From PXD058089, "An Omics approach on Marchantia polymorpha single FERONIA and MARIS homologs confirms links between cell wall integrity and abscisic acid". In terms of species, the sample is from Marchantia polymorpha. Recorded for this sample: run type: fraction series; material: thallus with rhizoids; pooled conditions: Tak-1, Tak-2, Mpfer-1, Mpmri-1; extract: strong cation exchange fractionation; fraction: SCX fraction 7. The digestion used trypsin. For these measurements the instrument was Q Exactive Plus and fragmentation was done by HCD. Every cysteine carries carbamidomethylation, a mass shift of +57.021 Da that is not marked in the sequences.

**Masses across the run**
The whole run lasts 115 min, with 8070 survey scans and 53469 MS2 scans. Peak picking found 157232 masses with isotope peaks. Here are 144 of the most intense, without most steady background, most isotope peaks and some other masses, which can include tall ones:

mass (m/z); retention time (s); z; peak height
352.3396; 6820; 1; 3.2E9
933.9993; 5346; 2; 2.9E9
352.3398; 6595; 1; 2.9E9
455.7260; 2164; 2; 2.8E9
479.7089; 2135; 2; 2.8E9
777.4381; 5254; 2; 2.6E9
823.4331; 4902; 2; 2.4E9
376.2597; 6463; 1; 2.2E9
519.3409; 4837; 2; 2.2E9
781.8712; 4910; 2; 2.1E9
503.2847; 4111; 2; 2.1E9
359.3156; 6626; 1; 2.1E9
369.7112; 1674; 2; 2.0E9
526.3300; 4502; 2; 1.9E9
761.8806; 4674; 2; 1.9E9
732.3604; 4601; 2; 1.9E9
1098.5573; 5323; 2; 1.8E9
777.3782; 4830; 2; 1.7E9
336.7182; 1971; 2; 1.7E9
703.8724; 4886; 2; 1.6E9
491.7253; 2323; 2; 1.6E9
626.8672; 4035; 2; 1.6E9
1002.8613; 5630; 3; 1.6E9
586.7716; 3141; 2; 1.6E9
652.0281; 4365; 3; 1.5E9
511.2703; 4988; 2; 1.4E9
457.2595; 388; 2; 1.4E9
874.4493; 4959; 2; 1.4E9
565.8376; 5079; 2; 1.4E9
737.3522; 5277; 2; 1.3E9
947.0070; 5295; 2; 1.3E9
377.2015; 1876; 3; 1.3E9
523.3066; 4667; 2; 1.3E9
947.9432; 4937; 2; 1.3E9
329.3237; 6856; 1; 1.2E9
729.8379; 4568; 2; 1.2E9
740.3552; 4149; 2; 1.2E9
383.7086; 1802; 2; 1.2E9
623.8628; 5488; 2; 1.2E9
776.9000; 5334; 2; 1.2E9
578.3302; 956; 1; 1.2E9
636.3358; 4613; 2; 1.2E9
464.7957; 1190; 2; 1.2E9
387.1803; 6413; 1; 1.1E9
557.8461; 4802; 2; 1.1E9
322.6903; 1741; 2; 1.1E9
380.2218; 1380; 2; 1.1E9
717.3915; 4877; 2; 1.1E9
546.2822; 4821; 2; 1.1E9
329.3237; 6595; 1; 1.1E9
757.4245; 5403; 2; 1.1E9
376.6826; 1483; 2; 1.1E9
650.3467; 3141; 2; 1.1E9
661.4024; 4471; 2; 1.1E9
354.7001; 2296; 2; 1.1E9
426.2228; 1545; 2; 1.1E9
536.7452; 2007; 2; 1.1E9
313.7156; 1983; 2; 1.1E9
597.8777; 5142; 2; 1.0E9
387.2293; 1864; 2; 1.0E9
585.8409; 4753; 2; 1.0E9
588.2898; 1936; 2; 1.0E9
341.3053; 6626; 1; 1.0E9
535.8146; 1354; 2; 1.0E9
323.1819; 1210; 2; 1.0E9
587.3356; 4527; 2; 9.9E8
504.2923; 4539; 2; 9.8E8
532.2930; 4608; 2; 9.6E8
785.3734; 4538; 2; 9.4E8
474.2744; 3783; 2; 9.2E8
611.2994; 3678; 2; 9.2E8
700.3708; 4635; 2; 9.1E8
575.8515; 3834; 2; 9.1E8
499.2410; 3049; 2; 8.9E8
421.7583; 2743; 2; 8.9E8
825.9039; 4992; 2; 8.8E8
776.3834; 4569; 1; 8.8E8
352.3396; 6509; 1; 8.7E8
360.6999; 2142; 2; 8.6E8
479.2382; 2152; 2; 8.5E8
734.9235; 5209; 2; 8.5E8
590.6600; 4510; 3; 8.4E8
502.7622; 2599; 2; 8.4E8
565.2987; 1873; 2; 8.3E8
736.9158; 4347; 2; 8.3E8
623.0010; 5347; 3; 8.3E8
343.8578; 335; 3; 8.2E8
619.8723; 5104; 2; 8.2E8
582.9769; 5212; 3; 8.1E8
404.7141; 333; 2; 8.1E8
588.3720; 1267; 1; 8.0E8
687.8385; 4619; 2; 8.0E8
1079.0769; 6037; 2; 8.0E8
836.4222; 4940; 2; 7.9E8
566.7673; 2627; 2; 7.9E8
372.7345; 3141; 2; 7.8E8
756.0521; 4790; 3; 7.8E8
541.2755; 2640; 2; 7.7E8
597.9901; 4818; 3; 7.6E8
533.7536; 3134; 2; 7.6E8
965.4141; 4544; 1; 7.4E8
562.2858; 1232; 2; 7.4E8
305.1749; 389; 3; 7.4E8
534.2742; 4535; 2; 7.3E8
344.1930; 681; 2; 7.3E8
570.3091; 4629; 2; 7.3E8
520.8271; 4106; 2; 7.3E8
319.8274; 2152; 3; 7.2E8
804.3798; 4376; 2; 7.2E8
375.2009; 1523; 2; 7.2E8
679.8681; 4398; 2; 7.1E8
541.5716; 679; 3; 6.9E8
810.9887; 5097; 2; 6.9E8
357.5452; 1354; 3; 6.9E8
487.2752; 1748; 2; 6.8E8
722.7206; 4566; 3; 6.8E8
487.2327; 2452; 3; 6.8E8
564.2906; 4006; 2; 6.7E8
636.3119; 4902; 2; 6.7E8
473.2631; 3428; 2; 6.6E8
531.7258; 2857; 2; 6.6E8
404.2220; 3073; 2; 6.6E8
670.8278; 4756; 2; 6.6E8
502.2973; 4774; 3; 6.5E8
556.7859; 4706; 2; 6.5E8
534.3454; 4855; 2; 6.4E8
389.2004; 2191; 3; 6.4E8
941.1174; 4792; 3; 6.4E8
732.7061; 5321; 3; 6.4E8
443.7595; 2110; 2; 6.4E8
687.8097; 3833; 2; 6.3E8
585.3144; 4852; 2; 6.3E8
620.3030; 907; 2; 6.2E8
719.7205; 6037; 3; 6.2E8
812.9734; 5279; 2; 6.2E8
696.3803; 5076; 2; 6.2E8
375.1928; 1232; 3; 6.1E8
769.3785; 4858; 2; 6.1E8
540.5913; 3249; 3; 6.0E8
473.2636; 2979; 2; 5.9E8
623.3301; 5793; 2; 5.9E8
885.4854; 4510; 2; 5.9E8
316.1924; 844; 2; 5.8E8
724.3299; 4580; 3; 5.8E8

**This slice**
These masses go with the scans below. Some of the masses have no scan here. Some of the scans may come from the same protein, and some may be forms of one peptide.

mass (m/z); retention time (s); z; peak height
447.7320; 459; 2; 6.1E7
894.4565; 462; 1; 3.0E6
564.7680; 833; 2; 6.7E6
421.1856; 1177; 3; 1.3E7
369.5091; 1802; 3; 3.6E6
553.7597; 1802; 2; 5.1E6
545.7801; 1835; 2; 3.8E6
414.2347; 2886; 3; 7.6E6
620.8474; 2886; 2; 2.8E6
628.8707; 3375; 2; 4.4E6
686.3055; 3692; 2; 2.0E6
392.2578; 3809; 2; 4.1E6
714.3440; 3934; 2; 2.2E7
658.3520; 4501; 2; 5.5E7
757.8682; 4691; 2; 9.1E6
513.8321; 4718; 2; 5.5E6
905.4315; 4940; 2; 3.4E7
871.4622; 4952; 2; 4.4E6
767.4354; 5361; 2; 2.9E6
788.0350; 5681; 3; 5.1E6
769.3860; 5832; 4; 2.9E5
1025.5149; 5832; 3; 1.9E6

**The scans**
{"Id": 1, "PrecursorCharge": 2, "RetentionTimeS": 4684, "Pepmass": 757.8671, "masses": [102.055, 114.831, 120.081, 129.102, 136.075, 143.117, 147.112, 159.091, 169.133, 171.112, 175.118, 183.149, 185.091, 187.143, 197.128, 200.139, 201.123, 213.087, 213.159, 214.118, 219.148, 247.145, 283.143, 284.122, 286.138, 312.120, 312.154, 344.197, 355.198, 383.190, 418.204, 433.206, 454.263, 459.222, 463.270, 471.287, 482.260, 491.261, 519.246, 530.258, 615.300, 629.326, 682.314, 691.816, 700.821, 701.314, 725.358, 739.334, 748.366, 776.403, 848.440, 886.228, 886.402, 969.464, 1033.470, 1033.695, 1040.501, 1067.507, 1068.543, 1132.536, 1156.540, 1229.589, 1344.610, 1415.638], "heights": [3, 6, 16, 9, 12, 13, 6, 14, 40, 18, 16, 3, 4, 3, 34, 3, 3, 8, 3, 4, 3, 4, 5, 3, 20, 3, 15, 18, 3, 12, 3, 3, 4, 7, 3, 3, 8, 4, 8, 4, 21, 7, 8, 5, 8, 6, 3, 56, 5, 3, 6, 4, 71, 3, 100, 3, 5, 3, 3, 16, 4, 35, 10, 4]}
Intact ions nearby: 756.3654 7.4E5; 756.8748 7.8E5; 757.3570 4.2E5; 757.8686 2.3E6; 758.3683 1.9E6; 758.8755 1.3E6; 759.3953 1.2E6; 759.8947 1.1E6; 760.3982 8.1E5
Call: VADPVFFGYTNER, probability 99%
Source protein: RimM N-terminal domain-containing protein (AXG93_154s1740, A0A176VIJ4)
Matched peaks: 102.055: E immonium | 120.081: F immonium | 136.075: Y immonium | 143.117: a2 | 169.133: int PV-CO | 171.112: b2 | 175.118: y1 | 185.091: int DP-CO | 197.128: int PV | 213.087: int DP | 219.148: int VF-CO | 247.145: int VF | 284.122: int ADP | 286.138: b3 | 312.154: int DPV | 344.197: int PVF | 355.198: a4 | 383.190: b4 | 418.204: y3 | 454.263: a5 | 459.222: int DPVF | 482.260: b5 | 491.261: int PVFF | 519.246: y4 | 615.300: y10++ | 629.326: b6 | 682.314: y5 | 739.334: y6 | 776.403: b7 | 886.402: y7 | 1033.470: y8 | 1132.536: y9 | 1229.589: y10 | 1344.610: y11 | 1415.638: y12

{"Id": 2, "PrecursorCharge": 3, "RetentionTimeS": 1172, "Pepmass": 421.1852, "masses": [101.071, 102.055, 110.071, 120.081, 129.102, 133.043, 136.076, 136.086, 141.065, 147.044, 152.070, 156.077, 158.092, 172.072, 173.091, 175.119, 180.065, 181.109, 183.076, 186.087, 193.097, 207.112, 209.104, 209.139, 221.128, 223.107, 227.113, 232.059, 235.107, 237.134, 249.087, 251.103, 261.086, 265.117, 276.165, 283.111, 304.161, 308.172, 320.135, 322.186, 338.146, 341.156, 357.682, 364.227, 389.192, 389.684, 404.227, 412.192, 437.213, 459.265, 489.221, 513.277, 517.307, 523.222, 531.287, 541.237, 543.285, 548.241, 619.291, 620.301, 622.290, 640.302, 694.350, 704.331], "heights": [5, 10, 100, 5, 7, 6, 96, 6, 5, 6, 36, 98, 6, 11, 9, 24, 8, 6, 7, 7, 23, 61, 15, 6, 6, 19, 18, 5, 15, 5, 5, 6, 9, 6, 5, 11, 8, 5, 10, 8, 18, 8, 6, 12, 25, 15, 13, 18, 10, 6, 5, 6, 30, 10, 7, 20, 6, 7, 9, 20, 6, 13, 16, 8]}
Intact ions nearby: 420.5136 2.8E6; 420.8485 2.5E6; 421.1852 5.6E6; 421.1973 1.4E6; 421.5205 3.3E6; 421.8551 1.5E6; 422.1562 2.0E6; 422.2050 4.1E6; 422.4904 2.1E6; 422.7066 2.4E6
Call: none found

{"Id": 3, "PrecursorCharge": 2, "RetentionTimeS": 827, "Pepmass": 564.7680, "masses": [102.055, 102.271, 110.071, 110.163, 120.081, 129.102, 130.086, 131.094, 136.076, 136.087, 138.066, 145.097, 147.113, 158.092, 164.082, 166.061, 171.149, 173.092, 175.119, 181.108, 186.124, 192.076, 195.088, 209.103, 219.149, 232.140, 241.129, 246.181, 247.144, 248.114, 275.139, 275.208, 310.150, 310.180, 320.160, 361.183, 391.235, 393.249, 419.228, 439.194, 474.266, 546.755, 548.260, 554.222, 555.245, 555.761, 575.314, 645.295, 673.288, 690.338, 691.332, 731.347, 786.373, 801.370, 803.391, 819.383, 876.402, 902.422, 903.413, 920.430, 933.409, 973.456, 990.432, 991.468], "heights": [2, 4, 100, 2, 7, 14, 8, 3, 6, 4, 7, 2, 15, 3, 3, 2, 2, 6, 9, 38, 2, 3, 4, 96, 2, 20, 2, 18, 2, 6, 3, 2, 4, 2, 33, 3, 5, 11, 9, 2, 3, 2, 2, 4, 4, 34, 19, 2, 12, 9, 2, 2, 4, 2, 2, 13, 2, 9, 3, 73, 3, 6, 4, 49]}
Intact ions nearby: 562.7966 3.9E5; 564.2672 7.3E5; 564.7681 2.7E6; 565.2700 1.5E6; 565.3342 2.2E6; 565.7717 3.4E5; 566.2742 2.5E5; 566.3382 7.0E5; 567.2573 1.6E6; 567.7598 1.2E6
Call: HATEDTIEGR, probability 99%
Source protein: RimM N-terminal domain-containing protein (AXG93_154s1740, A0A176VIJ4)
Matched peaks: 102.055: E immonium | 110.071: H immonium | 145.097: int AT-CO | 158.092: y1-NH3 | 173.092: int AT | 175.119: y1 | 181.108: a2 | 209.103: b2 | 232.140: y2 | 310.150: b3 | 361.183: y3 | 439.194: b4 | 474.266: y4 | 554.222: b5 | 555.761: parent-H2O++ | 575.314: y5 | 690.338: y6 | 801.370: y7-H2O | 819.383: y7 | 902.422: y8-H2O | 920.430: y8 | 973.456: y9-H2O | 991.468: y9

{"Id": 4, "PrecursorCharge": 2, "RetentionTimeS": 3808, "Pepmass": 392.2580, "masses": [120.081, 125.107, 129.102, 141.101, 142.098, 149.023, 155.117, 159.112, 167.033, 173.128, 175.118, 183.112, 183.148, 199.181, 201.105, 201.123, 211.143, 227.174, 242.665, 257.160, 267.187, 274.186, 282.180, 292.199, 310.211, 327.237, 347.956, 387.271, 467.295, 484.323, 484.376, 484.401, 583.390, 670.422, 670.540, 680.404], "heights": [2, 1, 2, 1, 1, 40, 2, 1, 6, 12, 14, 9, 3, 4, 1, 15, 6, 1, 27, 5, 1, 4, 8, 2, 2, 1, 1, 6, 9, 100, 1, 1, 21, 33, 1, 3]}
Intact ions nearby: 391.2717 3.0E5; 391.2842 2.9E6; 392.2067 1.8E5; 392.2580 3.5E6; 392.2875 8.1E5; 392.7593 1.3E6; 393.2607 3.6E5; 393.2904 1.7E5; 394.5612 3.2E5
Call: LSVPLVR, probability 95%
Source protein: glucan endo-1,3-beta-D-glucosidase (AXG93_3856s1210, A0A176VXJ8)
Matched peaks: 173.128: a2 | 175.118: y1 | 183.112: b2-H2O | 183.148: int PL-CO | 201.123: b2 | 211.143: int PL | 242.665: y4++ | 257.160: y2-NH3 | 274.186: y2 | 282.180: b3-H2O | 292.199: y5++ | 310.211: int VPL | 387.271: y3 | 467.295: y4-NH3 | 484.323: y4 | 583.390: y5 | 670.422: y6

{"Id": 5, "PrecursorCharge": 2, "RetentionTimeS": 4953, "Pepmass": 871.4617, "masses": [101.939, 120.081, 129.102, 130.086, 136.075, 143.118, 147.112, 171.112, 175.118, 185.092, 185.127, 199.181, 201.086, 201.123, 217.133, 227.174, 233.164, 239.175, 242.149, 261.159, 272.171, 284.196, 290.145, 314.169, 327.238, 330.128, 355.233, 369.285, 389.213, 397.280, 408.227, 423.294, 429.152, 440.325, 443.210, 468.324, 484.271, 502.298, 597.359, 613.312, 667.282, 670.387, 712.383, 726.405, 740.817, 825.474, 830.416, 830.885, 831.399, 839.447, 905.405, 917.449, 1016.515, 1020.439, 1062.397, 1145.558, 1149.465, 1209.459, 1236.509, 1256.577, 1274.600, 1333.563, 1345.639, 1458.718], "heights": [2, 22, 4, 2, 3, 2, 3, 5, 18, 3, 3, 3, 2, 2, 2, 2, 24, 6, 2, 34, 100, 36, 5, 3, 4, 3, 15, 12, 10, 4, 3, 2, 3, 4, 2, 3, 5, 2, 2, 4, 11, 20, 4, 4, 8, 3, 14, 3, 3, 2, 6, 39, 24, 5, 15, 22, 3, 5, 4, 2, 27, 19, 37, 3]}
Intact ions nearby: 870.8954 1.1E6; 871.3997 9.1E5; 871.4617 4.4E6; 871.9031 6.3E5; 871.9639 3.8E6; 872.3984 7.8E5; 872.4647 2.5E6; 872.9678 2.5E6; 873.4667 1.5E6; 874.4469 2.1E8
Call: LGLIAEEVSCPAIVDR, probability 99%
Source protein: glucan endo-1,3-beta-D-glucosidase (AXG93_3856s1210, A0A176VXJ8)
Matched peaks: 143.118: a2 | 171.112: b2 | 175.118: y1 | 185.127: int IA | 199.181: int LI-CO | 201.086: int AE | 227.174: int LI | 284.196: b3 | 290.145: y2 | 314.169: int IAE | 330.128: int AEE | 355.233: int GLIA | 369.285: a4 | 389.213: y3 | 397.280: b4 | 443.210: int IAEE | 502.298: y4 | 597.359: b6 | 670.387: y6 | 726.405: b7 | 825.474: b8 | 830.416: y7 | 917.449: y8 | 1016.515: y9 | 1145.558: y10 | 1274.600: y11 | 1345.639: y12 | 1458.718: y13

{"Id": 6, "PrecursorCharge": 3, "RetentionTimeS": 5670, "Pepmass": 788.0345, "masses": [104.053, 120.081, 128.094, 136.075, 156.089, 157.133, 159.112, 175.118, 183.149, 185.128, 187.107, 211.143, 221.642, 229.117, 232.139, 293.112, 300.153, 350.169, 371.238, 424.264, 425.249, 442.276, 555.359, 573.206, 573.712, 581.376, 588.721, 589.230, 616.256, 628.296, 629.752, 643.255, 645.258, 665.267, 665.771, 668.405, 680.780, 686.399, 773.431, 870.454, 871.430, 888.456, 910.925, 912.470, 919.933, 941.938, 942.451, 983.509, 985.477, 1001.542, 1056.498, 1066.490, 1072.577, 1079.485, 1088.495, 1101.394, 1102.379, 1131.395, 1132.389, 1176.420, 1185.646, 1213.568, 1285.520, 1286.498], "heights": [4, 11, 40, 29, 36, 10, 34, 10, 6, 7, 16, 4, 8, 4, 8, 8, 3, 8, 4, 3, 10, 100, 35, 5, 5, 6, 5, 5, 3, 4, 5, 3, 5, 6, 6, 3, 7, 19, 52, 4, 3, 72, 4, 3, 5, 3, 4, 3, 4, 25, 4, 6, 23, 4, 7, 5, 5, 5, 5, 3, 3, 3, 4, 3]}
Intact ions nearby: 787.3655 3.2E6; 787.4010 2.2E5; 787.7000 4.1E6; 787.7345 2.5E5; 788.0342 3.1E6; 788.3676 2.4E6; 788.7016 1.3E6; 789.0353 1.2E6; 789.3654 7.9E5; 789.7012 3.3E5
Call: none found

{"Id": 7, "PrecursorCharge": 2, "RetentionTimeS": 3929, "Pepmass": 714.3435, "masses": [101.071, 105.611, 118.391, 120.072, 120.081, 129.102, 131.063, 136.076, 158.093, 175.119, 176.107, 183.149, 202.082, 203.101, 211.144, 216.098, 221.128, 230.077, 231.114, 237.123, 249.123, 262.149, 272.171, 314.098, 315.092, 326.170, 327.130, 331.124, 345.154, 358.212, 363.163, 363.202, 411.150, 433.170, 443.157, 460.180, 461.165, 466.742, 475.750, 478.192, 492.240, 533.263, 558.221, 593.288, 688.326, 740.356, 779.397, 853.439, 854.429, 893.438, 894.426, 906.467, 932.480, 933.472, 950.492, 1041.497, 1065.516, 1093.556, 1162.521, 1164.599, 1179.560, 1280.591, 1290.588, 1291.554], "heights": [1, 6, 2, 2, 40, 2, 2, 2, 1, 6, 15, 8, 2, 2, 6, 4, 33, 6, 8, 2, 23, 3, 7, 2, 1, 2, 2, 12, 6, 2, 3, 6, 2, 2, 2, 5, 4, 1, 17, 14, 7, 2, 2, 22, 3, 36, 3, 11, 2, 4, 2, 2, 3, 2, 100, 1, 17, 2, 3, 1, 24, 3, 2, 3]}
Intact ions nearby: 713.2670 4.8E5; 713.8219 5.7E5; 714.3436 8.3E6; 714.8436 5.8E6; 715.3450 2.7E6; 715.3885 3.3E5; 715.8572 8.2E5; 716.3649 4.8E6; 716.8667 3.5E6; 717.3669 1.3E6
Call: FTNDPIFTETSR, probability 99%
Source protein: Uncharacterized protein (Mp_1g18660, A0AAF6ARM6)
Matched peaks: 120.081: F immonium | 158.093: y1-NH3 | 175.119: y1 | 183.149: int PI-CO | 202.082: int ND-CO | 211.144: int PI | 216.098: int TN | 221.128: a2 | 230.077: int ND | 231.114: b2-H2O | 249.123: b2 | 262.149: y2 | 326.170: int DPI | 327.130: int NDP | 331.124: int TND | 345.154: b3-H2O | 358.212: int PIF | 363.163: b3 | 460.180: b4-H2O | 461.165: b4-NH3 | 466.742: y8-H2O++ | 475.750: y8++ | 478.192: b4 | 492.240: y4 | 533.263: y9++ | 558.221: b5-NH3 | 593.288: y5 | 688.326: b6 | 740.356: y6 | 853.439: y7 | 932.480: y8-H2O | 933.472: y8-NH3 | 950.492: y8 | 1065.516: y9 | 1179.560: y10

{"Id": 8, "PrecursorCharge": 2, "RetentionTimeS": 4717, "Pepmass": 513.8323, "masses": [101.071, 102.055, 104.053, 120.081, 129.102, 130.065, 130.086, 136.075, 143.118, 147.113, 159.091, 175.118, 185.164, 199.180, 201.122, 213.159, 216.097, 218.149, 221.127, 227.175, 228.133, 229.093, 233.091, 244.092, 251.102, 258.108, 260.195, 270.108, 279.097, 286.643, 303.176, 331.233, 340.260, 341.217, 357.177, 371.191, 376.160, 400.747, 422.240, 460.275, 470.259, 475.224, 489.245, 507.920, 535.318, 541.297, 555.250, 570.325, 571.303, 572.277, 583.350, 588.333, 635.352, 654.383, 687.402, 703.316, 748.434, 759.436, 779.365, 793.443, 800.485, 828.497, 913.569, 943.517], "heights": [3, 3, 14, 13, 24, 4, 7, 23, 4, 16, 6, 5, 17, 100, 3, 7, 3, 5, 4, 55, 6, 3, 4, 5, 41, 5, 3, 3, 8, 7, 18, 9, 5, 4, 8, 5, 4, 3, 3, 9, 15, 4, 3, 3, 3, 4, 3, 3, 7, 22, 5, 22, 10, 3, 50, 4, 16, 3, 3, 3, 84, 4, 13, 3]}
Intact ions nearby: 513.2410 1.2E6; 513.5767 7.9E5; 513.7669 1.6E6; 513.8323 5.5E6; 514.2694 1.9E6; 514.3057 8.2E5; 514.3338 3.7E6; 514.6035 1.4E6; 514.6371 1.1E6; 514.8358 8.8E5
Call: LLIVQELAK, probability 99%
Source protein: RimM N-terminal domain-containing protein (AXG93_154s1740, A0A176VIJ4)
Matched peaks: 101.071: Q immonium | 102.055: E immonium | 129.102: y1-H2O | 130.086: y1-NH3 | 147.113: y1 | 185.164: int IV-CO | 199.180: a2 | 201.122: y2-NH3 | 213.159: int IV | 218.149: y2 | 227.175: b2 | 228.133: int VQ | 258.108: int QE | 331.233: y3 | 340.260: b3 | 341.217: int IVQ | 357.177: int VQE | 371.191: int QEL | 400.747: y7++ | 460.275: y4 | 470.259: int IVQE | 570.325: y5-H2O | 571.303: y5-NH3 | 588.333: y5 | 687.402: y6 | 800.485: y7 | 913.569: y8

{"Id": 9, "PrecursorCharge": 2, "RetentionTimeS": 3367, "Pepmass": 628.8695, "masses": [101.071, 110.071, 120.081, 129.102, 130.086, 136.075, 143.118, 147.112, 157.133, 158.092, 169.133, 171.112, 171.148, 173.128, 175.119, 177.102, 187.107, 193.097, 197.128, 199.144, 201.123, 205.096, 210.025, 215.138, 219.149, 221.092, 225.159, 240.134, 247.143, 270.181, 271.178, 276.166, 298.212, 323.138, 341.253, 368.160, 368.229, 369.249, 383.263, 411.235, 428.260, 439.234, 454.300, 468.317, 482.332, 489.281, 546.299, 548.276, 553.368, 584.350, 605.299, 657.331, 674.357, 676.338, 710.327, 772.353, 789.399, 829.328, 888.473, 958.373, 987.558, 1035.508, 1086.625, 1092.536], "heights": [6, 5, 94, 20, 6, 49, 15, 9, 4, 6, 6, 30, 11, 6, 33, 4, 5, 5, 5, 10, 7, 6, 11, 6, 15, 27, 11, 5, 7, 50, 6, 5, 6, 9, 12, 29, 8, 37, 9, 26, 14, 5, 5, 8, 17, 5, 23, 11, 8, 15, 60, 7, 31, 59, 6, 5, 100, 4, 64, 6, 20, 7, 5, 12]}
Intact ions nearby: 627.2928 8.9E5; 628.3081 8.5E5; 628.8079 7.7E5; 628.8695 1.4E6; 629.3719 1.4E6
Call: VAVVVLAGGQSTR, probability 99%
Source protein: RimM N-terminal domain-containing protein (AXG93_154s1740, A0A176VIJ4)
Matched peaks: 101.071: Q immonium | 143.118: a2 | 158.092: y1-NH3 | 171.112: b2 | 175.119: y1 | 270.181: b3 | 276.166: y2 | 298.212: int VVV | 341.253: a4 | 369.249: b4 | 383.263: int VVLA | 468.317: b5 | 548.276: y5 | 605.299: y6 | 676.338: y7 | 987.558: y10 | 1086.625: y11
Probably co-isolated: YGFVDQGSNLR [z=2] - 221.092: b2 | 368.160: b3 | 489.281: y4 | 546.299: y5 | 674.357: y6 | 1092.536: y10

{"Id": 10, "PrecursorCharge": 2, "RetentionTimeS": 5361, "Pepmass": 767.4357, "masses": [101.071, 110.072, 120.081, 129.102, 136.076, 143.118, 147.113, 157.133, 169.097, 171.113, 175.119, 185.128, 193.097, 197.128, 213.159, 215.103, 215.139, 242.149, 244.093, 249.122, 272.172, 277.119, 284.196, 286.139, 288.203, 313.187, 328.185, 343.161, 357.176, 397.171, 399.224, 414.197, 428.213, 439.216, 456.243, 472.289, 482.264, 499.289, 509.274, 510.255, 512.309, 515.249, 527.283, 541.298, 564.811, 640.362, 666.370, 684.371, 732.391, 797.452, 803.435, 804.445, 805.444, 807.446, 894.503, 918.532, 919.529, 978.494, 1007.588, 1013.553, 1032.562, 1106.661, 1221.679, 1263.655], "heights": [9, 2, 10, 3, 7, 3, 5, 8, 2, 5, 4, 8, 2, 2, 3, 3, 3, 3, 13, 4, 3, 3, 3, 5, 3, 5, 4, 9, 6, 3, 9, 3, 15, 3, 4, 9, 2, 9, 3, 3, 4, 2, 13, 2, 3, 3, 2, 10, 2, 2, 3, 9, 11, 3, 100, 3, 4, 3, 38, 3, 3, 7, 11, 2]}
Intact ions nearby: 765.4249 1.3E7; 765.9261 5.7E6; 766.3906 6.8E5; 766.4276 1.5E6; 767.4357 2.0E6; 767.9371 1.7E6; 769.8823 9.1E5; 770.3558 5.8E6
Call: ALQDVLPLPDLSPR, probability 99%
Source protein: RimM N-terminal domain-containing protein (AXG93_154s1740, A0A176VIJ4)
Matched peaks: 101.071: Q immonium | 157.133: a2 | 175.119: y1 | 185.128: b2 | 213.159: int VL | 215.103: int DV | 242.149: int LQ | 244.093: int QD | 272.172: y2 | 313.187: b3 | 328.185: int DVL | 343.161: int QDV | 357.176: int LQD | 399.224: y7++ | 428.213: b4 | 456.243: int LQDV | 472.289: y4 | 499.289: a5 | 509.274: b5-H2O | 510.255: b5-NH3 | 527.283: b5 | 640.362: b6 | 684.371: y6 | 797.452: y7 | 894.503: y8 | 1007.588: y9 | 1106.661: y10 | 1221.679: y11

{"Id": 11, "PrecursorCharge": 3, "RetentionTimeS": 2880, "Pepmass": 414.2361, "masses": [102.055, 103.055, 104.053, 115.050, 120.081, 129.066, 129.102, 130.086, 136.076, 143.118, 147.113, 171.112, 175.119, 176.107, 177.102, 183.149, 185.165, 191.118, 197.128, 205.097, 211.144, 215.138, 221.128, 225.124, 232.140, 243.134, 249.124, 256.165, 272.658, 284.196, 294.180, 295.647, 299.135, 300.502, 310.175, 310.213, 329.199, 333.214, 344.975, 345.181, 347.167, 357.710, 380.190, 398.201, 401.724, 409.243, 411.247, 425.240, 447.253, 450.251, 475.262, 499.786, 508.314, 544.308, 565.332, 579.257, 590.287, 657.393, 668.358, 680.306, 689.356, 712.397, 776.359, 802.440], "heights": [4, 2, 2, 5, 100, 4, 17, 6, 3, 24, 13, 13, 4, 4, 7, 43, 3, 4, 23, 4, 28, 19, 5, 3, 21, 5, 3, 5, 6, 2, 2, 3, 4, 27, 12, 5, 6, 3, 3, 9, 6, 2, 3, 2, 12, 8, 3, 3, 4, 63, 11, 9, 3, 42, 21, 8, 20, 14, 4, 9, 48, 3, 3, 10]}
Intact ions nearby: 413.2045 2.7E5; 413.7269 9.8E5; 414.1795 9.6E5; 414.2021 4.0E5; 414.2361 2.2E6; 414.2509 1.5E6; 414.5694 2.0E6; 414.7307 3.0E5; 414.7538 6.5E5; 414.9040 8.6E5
Call: EIVPIVDKDGR, probability 99%
Source protein: RimM N-terminal domain-containing protein (AXG93_154s1740, A0A176VIJ4)
Matched peaks: 102.055: a1 | 175.119: y1 | 215.138: a2 | 225.124: b2-H2O | 232.140: y2 | 243.134: b2 | 295.647: y5++ | 300.502: y8+++ | 310.213: int IVP | 345.181: y6++ | 347.167: y3 | 401.724: y7++ | 425.240: int PIVD | 450.251: y8++ | 475.262: y4 | 499.786: y9++ | 590.287: y5 | 668.358: int PIVDKD | 689.356: y6 | 802.440: y7

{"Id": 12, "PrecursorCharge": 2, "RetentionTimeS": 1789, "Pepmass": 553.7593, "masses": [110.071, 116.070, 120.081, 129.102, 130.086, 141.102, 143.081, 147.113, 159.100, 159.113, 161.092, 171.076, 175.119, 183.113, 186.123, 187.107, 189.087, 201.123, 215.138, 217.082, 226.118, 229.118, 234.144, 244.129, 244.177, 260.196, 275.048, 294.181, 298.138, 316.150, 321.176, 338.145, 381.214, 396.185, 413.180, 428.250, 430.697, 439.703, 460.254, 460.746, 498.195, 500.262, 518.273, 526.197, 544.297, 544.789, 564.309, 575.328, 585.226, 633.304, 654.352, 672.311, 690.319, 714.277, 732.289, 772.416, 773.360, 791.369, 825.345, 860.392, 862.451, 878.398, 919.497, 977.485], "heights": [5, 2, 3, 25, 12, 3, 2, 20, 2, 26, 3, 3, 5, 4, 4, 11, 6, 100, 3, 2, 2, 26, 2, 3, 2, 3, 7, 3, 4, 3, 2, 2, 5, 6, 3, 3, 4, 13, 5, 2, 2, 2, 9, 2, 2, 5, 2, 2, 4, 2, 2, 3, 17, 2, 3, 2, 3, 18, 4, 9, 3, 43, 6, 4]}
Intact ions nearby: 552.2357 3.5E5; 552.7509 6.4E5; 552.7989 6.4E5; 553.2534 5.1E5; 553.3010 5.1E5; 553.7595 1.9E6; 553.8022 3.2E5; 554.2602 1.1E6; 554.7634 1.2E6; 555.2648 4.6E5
Call: DLSTGDHSFK, probability 99%
Source protein: glucan endo-1,3-beta-D-glucosidase (AXG93_3856s1210, A0A176VXJ8)
Matched peaks: 110.071: H immonium | 120.081: F immonium | 129.102: y1-H2O | 130.086: y1-NH3 | 147.113: y1 | 161.092: int ST-CO | 171.076: int ST-H2O | 189.087: int ST | 201.123: a2 | 229.118: b2 | 294.181: y2 | 298.138: b3-H2O | 316.150: b3 | 381.214: y3 | 396.185: y7++ | 430.697: y8-H2O++ | 439.703: y8++ | 500.262: y4-H2O | 518.273: y4 | 633.304: y5 | 672.311: y6-H2O | 690.319: y6 | 773.360: y7-H2O | 791.369: y7 | 860.392: y8-H2O | 878.398: y8

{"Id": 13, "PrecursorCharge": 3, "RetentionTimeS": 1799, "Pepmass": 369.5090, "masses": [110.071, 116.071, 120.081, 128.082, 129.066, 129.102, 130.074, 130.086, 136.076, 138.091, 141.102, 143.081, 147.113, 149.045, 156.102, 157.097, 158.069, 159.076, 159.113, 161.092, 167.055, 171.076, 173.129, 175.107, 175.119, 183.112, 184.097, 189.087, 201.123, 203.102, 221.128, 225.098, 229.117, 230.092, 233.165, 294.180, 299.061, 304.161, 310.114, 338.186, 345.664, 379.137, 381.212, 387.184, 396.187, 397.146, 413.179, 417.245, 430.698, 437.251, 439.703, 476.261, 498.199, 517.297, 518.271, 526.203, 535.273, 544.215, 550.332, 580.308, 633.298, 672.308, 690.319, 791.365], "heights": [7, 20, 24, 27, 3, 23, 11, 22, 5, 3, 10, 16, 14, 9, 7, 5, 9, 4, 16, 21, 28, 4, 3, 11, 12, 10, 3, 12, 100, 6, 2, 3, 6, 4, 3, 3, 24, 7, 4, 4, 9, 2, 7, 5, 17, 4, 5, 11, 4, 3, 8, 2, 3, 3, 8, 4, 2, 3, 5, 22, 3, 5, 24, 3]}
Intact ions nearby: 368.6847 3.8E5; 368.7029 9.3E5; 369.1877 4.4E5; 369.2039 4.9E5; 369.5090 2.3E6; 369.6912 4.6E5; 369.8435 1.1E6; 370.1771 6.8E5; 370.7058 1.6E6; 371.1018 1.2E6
Same neutral mass as scan 12, in a different charge state and at about the same time. Recurring here: scan 12's y2, y3, y4, y5, y6, y7, y7++ and y8++.
Call: DLSTGDHSFK, probability 99%
Source protein: glucan endo-1,3-beta-D-glucosidase (AXG93_3856s1210, A0A176VXJ8)
Matched peaks: 110.071: H immonium | 120.081: F immonium | 129.102: y1-H2O | 130.086: y1-NH3 | 147.113: y1 | 159.076: int TG | 161.092: int ST-CO | 171.076: int ST-H2O | 189.087: int ST | 201.123: a2 | 225.098: int HS | 229.117: b2 | 294.180: y2 | 310.114: int GDH | 345.664: y6++ | 381.212: y3 | 387.184: y7-H2O++ | 396.187: y7++ | 397.146: int GDHS | 430.698: y8-H2O++ | 439.703: y8++ | 518.271: y4 | 633.298: y5 | 672.308: y6-H2O | 690.319: y6 | 791.365: y7

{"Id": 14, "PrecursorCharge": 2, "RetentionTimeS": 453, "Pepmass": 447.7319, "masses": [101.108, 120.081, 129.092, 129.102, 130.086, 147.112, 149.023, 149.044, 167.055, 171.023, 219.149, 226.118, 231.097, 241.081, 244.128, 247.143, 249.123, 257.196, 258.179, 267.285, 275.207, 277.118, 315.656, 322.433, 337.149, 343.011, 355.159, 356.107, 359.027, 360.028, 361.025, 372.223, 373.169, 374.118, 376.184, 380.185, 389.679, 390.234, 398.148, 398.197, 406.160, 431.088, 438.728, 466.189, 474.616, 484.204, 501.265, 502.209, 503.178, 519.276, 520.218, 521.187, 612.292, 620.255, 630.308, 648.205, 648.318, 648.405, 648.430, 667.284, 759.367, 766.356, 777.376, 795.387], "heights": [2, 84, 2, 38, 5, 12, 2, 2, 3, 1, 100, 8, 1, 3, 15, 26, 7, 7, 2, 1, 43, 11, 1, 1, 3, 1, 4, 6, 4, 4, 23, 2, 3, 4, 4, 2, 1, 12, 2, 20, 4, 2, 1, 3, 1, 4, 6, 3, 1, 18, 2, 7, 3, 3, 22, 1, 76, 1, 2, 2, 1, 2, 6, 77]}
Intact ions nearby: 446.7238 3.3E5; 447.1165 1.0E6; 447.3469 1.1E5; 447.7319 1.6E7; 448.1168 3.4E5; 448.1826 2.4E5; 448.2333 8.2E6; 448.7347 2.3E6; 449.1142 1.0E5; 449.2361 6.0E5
Call: VFEEDKK, probability 99%
Source protein: Small ribosomal subunit protein uS3c (rps3, P06356)
Matched peaks: 101.108: K immonium | 120.081: F immonium | 129.102: y1-H2O | 130.086: y1-NH3 | 147.112: y1 | 219.149: a2 | 244.128: int DK | 247.143: b2 | 249.123: int FE-CO | 257.196: y2-H2O | 258.179: y2-NH3 | 275.207: y2 | 277.118: int FE | 315.656: y5-H2O++ | 355.159: int EDK-H2O | 356.107: int EED-H2O | 372.223: y3-H2O | 373.169: int EDK | 374.118: int EED | 376.184: b3 | 389.679: y6-NH3++ | 390.234: y3 | 398.197: y6++ | 406.160: int FEE | 438.728: parent-H2O++ | 501.265: y4-H2O | 502.209: int EEDK | 519.276: y4 | 521.187: int FEED | 620.255: b5 | 630.308: y5-H2O | 648.318: y5 | 777.376: y6-H2O | 795.387: y6

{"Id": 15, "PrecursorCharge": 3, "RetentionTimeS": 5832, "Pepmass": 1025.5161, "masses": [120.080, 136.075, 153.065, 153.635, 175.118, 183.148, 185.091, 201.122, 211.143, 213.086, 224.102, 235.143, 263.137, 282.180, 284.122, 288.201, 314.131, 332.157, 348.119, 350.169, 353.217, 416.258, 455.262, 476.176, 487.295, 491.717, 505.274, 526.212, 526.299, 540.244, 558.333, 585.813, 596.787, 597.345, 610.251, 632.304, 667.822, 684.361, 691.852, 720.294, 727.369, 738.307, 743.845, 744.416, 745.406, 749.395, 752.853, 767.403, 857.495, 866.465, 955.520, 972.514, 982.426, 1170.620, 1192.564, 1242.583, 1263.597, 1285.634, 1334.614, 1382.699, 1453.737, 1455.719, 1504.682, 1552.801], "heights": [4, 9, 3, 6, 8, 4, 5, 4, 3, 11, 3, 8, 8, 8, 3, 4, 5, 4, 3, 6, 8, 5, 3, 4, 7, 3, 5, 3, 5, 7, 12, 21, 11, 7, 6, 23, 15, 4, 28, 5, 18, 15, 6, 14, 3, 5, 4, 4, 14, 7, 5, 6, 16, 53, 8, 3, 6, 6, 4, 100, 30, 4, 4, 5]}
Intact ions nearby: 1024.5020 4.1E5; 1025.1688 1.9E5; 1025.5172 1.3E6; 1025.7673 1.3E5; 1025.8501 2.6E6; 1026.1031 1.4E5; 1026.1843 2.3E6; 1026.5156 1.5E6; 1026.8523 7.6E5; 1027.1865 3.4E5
Call: VYSMEQPFPLAASTVAPDPTDLWAAQIR, probability 99%
Source protein: glucan endo-1,3-beta-D-glucosidase (AXG93_3856s1210, A0A176VXJ8)
Matched peaks: 120.080: F immonium | 136.075: Y immonium | 175.118: y1 | 183.148: int PL-CO | 185.091: int PD-CO | 201.122: int TV | 211.143: int PL | 213.086: int PD | 235.143: a2 | 263.137: b2 | 282.180: int PLA | 284.122: int APD | 288.201: y2 | 314.131: int DPT | 332.157: b3-H2O | 348.119: int SME | 350.169: b3 | 353.217: int PLAA | 416.258: y3 | 455.262: int PFPL | 476.176: int SMEQ | 487.295: y4 | 526.212: int PDPTD | 526.299: int PFPLA | 558.333: y5 | 585.813: y10++ | 610.251: b5 | 691.852: y12++ | 720.294: b6-H2O | 727.369: y13++ | 738.307: b6 | 744.416: y6 | 857.495: y7 | 972.514: y8 | 982.426: b8 | 1170.620: y10 | 1192.564: b10 | 1263.597: b11 | 1285.634: y11 | 1382.699: y12 | 1453.737: y13 | 1552.801: y14

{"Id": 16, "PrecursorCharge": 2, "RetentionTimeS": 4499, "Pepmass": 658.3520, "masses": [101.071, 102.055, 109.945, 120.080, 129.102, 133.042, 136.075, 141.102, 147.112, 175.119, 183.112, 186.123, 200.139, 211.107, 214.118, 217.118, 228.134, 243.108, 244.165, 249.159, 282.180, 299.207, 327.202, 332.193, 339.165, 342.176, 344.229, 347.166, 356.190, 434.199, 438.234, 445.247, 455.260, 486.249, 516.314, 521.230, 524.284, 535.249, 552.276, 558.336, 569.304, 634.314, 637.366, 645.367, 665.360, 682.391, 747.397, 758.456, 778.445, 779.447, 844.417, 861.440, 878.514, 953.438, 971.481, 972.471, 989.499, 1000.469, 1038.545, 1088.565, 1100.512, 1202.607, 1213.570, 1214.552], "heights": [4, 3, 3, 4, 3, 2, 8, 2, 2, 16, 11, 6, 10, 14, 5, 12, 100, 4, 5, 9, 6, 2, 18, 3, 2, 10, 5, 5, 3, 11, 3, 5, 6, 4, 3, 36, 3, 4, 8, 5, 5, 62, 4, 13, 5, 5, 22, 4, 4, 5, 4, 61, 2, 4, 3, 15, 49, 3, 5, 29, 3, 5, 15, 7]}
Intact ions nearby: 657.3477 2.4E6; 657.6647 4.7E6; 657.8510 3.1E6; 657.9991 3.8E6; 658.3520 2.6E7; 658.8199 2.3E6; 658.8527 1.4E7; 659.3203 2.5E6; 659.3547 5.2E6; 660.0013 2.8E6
Call: LNVQNILSSGDR, probability 99%
Source protein: a variant or close relative of Small ribosomal subunit protein uS3c (rps3, P06356)
Matched peaks: 101.071: Q immonium | 175.119: y1 | 186.123: int NV-CO | 200.139: a2 | 211.107: b2-NH3 | 214.118: int NV | 228.134: b2 | 243.108: int QN | 299.207: a3 | 327.202: b3 | 342.176: int NVQ | 347.166: y3 | 356.190: int QNI | 434.199: y4 | 438.234: b4-NH3 | 455.260: b4 | 486.249: y9-H2O++ | 521.230: y5 | 552.276: b5-NH3 | 569.304: b5 | 634.314: y6 | 665.360: b6-NH3 | 682.391: b6 | 747.397: y7 | 778.445: b7-NH3 | 844.417: y8-NH3 | 861.440: y8 | 971.481: y9-H2O | 972.471: y9-NH3 | 989.499: y9 | 1088.565: y10 | 1202.607: y11

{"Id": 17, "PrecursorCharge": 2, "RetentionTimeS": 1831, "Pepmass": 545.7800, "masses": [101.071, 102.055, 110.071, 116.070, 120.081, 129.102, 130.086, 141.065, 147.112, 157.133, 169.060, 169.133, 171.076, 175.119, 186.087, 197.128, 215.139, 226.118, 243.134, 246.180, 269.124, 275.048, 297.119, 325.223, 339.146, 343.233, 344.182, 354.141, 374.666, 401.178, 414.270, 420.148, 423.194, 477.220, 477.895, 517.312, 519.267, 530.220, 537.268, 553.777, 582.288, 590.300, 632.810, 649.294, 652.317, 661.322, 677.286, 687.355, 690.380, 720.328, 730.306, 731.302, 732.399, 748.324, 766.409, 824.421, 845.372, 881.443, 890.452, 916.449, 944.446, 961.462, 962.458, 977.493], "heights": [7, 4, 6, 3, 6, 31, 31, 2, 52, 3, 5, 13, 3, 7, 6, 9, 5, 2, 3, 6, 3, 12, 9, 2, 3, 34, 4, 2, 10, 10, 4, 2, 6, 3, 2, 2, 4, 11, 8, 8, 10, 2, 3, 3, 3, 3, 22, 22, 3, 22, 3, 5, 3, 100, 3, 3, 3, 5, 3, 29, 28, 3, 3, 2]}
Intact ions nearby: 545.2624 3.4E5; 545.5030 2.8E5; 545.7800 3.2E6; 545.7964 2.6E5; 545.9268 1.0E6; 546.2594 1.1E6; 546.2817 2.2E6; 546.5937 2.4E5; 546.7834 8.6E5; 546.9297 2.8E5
Call: REDEFAPVK, probability 99%
Source protein: RimM N-terminal domain-containing protein (AXG93_154s1740, A0A176VIJ4)
Matched peaks: 102.055: E immonium | 120.081: F immonium | 129.102: y1-H2O | 130.086: y1-NH3 | 147.112: y1 | 169.133: int PV-CO | 197.128: int PV | 246.180: y2 | 269.124: b2-NH3 | 325.223: y3-H2O | 339.146: b5++ | 343.233: y3 | 374.666: b6++ | 401.178: b3 | 414.270: y4 | 423.194: b7++ | 530.220: b4 | 537.268: parent-NH3++ | 649.294: a5 | 677.286: b5 | 690.380: y6 | 720.328: a6 | 731.302: b6-NH3 | 748.324: b6 | 845.372: b7 | 916.449: a8 | 944.446: b8

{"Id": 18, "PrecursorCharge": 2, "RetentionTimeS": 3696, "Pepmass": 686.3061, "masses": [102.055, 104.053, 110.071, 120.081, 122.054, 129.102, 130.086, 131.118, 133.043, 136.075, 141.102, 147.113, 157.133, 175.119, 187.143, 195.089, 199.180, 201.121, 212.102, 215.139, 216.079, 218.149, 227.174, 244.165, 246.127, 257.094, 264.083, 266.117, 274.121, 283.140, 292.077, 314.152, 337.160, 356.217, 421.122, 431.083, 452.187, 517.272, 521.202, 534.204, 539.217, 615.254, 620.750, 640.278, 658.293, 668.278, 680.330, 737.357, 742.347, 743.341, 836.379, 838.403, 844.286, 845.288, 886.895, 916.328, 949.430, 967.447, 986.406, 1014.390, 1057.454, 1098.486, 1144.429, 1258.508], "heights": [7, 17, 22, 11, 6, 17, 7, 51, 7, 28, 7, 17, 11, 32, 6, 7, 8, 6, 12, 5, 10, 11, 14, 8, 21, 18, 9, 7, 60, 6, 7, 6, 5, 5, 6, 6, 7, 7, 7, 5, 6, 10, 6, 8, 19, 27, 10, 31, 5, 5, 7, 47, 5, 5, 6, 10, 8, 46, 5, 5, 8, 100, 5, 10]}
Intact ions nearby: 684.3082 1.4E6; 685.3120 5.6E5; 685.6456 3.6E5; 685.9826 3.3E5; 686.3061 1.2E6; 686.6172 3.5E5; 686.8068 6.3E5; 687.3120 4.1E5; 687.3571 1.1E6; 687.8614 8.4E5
Call: LCMETGYNLDR, probability 99%
Source protein: Uncharacterized protein (Mp_1g18660, A0AAF6ARM6)
Matched peaks: 102.055: E immonium | 104.053: M immonium | 133.043: C(cam) immonium | 136.075: Y immonium | 175.119: y1 | 246.127: a2 | 264.083: int CM-CO | 274.121: b2 | 292.077: int CM | 421.122: int CME | 517.272: y4 | 534.204: b4 | 680.330: y5 | 737.357: y6 | 838.403: y7 | 949.430: y8-H2O | 967.447: y8 | 1098.486: y9 | 1258.508: y10

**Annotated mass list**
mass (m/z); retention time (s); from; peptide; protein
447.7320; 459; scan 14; VFEEDKK; rps3
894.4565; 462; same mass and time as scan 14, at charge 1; VFEEDKK; rps3
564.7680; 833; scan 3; HATEDTIEGR; RimM N-terminal domain-containing protein (A0A176VIJ4)
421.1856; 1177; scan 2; unassigned; -
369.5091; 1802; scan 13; DLSTGDHSFK; glucan endo-1,3-beta-D-glucosidase (A0A176VXJ8)
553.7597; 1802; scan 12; DLSTGDHSFK; glucan endo-1,3-beta-D-glucosidase (A0A176VXJ8)
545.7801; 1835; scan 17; REDEFAPVK; RimM N-terminal domain-containing protein (A0A176VIJ4)
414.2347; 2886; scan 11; EIVPIVDKDGR; RimM N-terminal domain-containing protein (A0A176VIJ4)
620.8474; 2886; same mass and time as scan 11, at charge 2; EIVPIVDKDGR; RimM N-terminal domain-containing protein (A0A176VIJ4)
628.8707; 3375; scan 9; VAVVVLAGGQSTR; RimM N-terminal domain-containing protein (A0A176VIJ4)
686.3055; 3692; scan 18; LCMETGYNLDR; Uncharacterized protein (A0AAF6ARM6)
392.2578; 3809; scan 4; LSVPLVR; glucan endo-1,3-beta-D-glucosidase (A0A176VXJ8)
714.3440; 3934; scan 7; FTNDPIFTETSR; Uncharacterized protein (A0AAF6ARM6)
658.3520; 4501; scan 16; LNVQNILSSGDR; a variant or close relative of rps3
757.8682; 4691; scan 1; VADPVFFGYTNER; RimM N-terminal domain-containing protein (A0A176VIJ4)
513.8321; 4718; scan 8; LLIVQELAK; RimM N-terminal domain-containing protein (A0A176VIJ4)
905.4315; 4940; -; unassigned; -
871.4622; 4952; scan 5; LGLIAEEVSCPAIVDR; glucan endo-1,3-beta-D-glucosidase (A0A176VXJ8)
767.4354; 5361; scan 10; ALQDVLPLPDLSPR; RimM N-terminal domain-containing protein (A0A176VIJ4)
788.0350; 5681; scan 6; unassigned; -
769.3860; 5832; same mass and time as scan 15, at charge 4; VYSMEQPFPLAASTVAPDPTDLWAAQIR; glucan endo-1,3-beta-D-glucosidase (A0A176VXJ8)
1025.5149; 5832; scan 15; VYSMEQPFPLAASTVAPDPTDLWAAQIR; glucan endo-1,3-beta-D-glucosidase (A0A176VXJ8)

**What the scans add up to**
- Scans 1, 3, 8, 9, 10, 11 and 17: 7 peptides of RimM N-terminal domain-containing protein (AXG93_154s1740, A0A176VIJ4). These scans cover residues 257-267, 352-365, 419-431, 461-469, 584-596, 657-666 and 750-758 of its 829 residues.
- Scans 4, 5, 12, 13 and 15: 4 peptides of glucan endo-1,3-beta-D-glucosidase (AXG93_3856s1210, A0A176VXJ8). These scans cover residues 2-29, 117-123, 180-189 and 339-354 of its 722 residues.
- Scans 7 and 18: 2 peptides of Uncharacterized protein (Mp_1g18660, A0AAF6ARM6). These scans cover residues 311-322 and 371-381 of its 420 residues.
- Scans 14 and 16: 2 peptides of Small ribosomal subunit protein uS3c (rps3, P06356) or of its close relatives.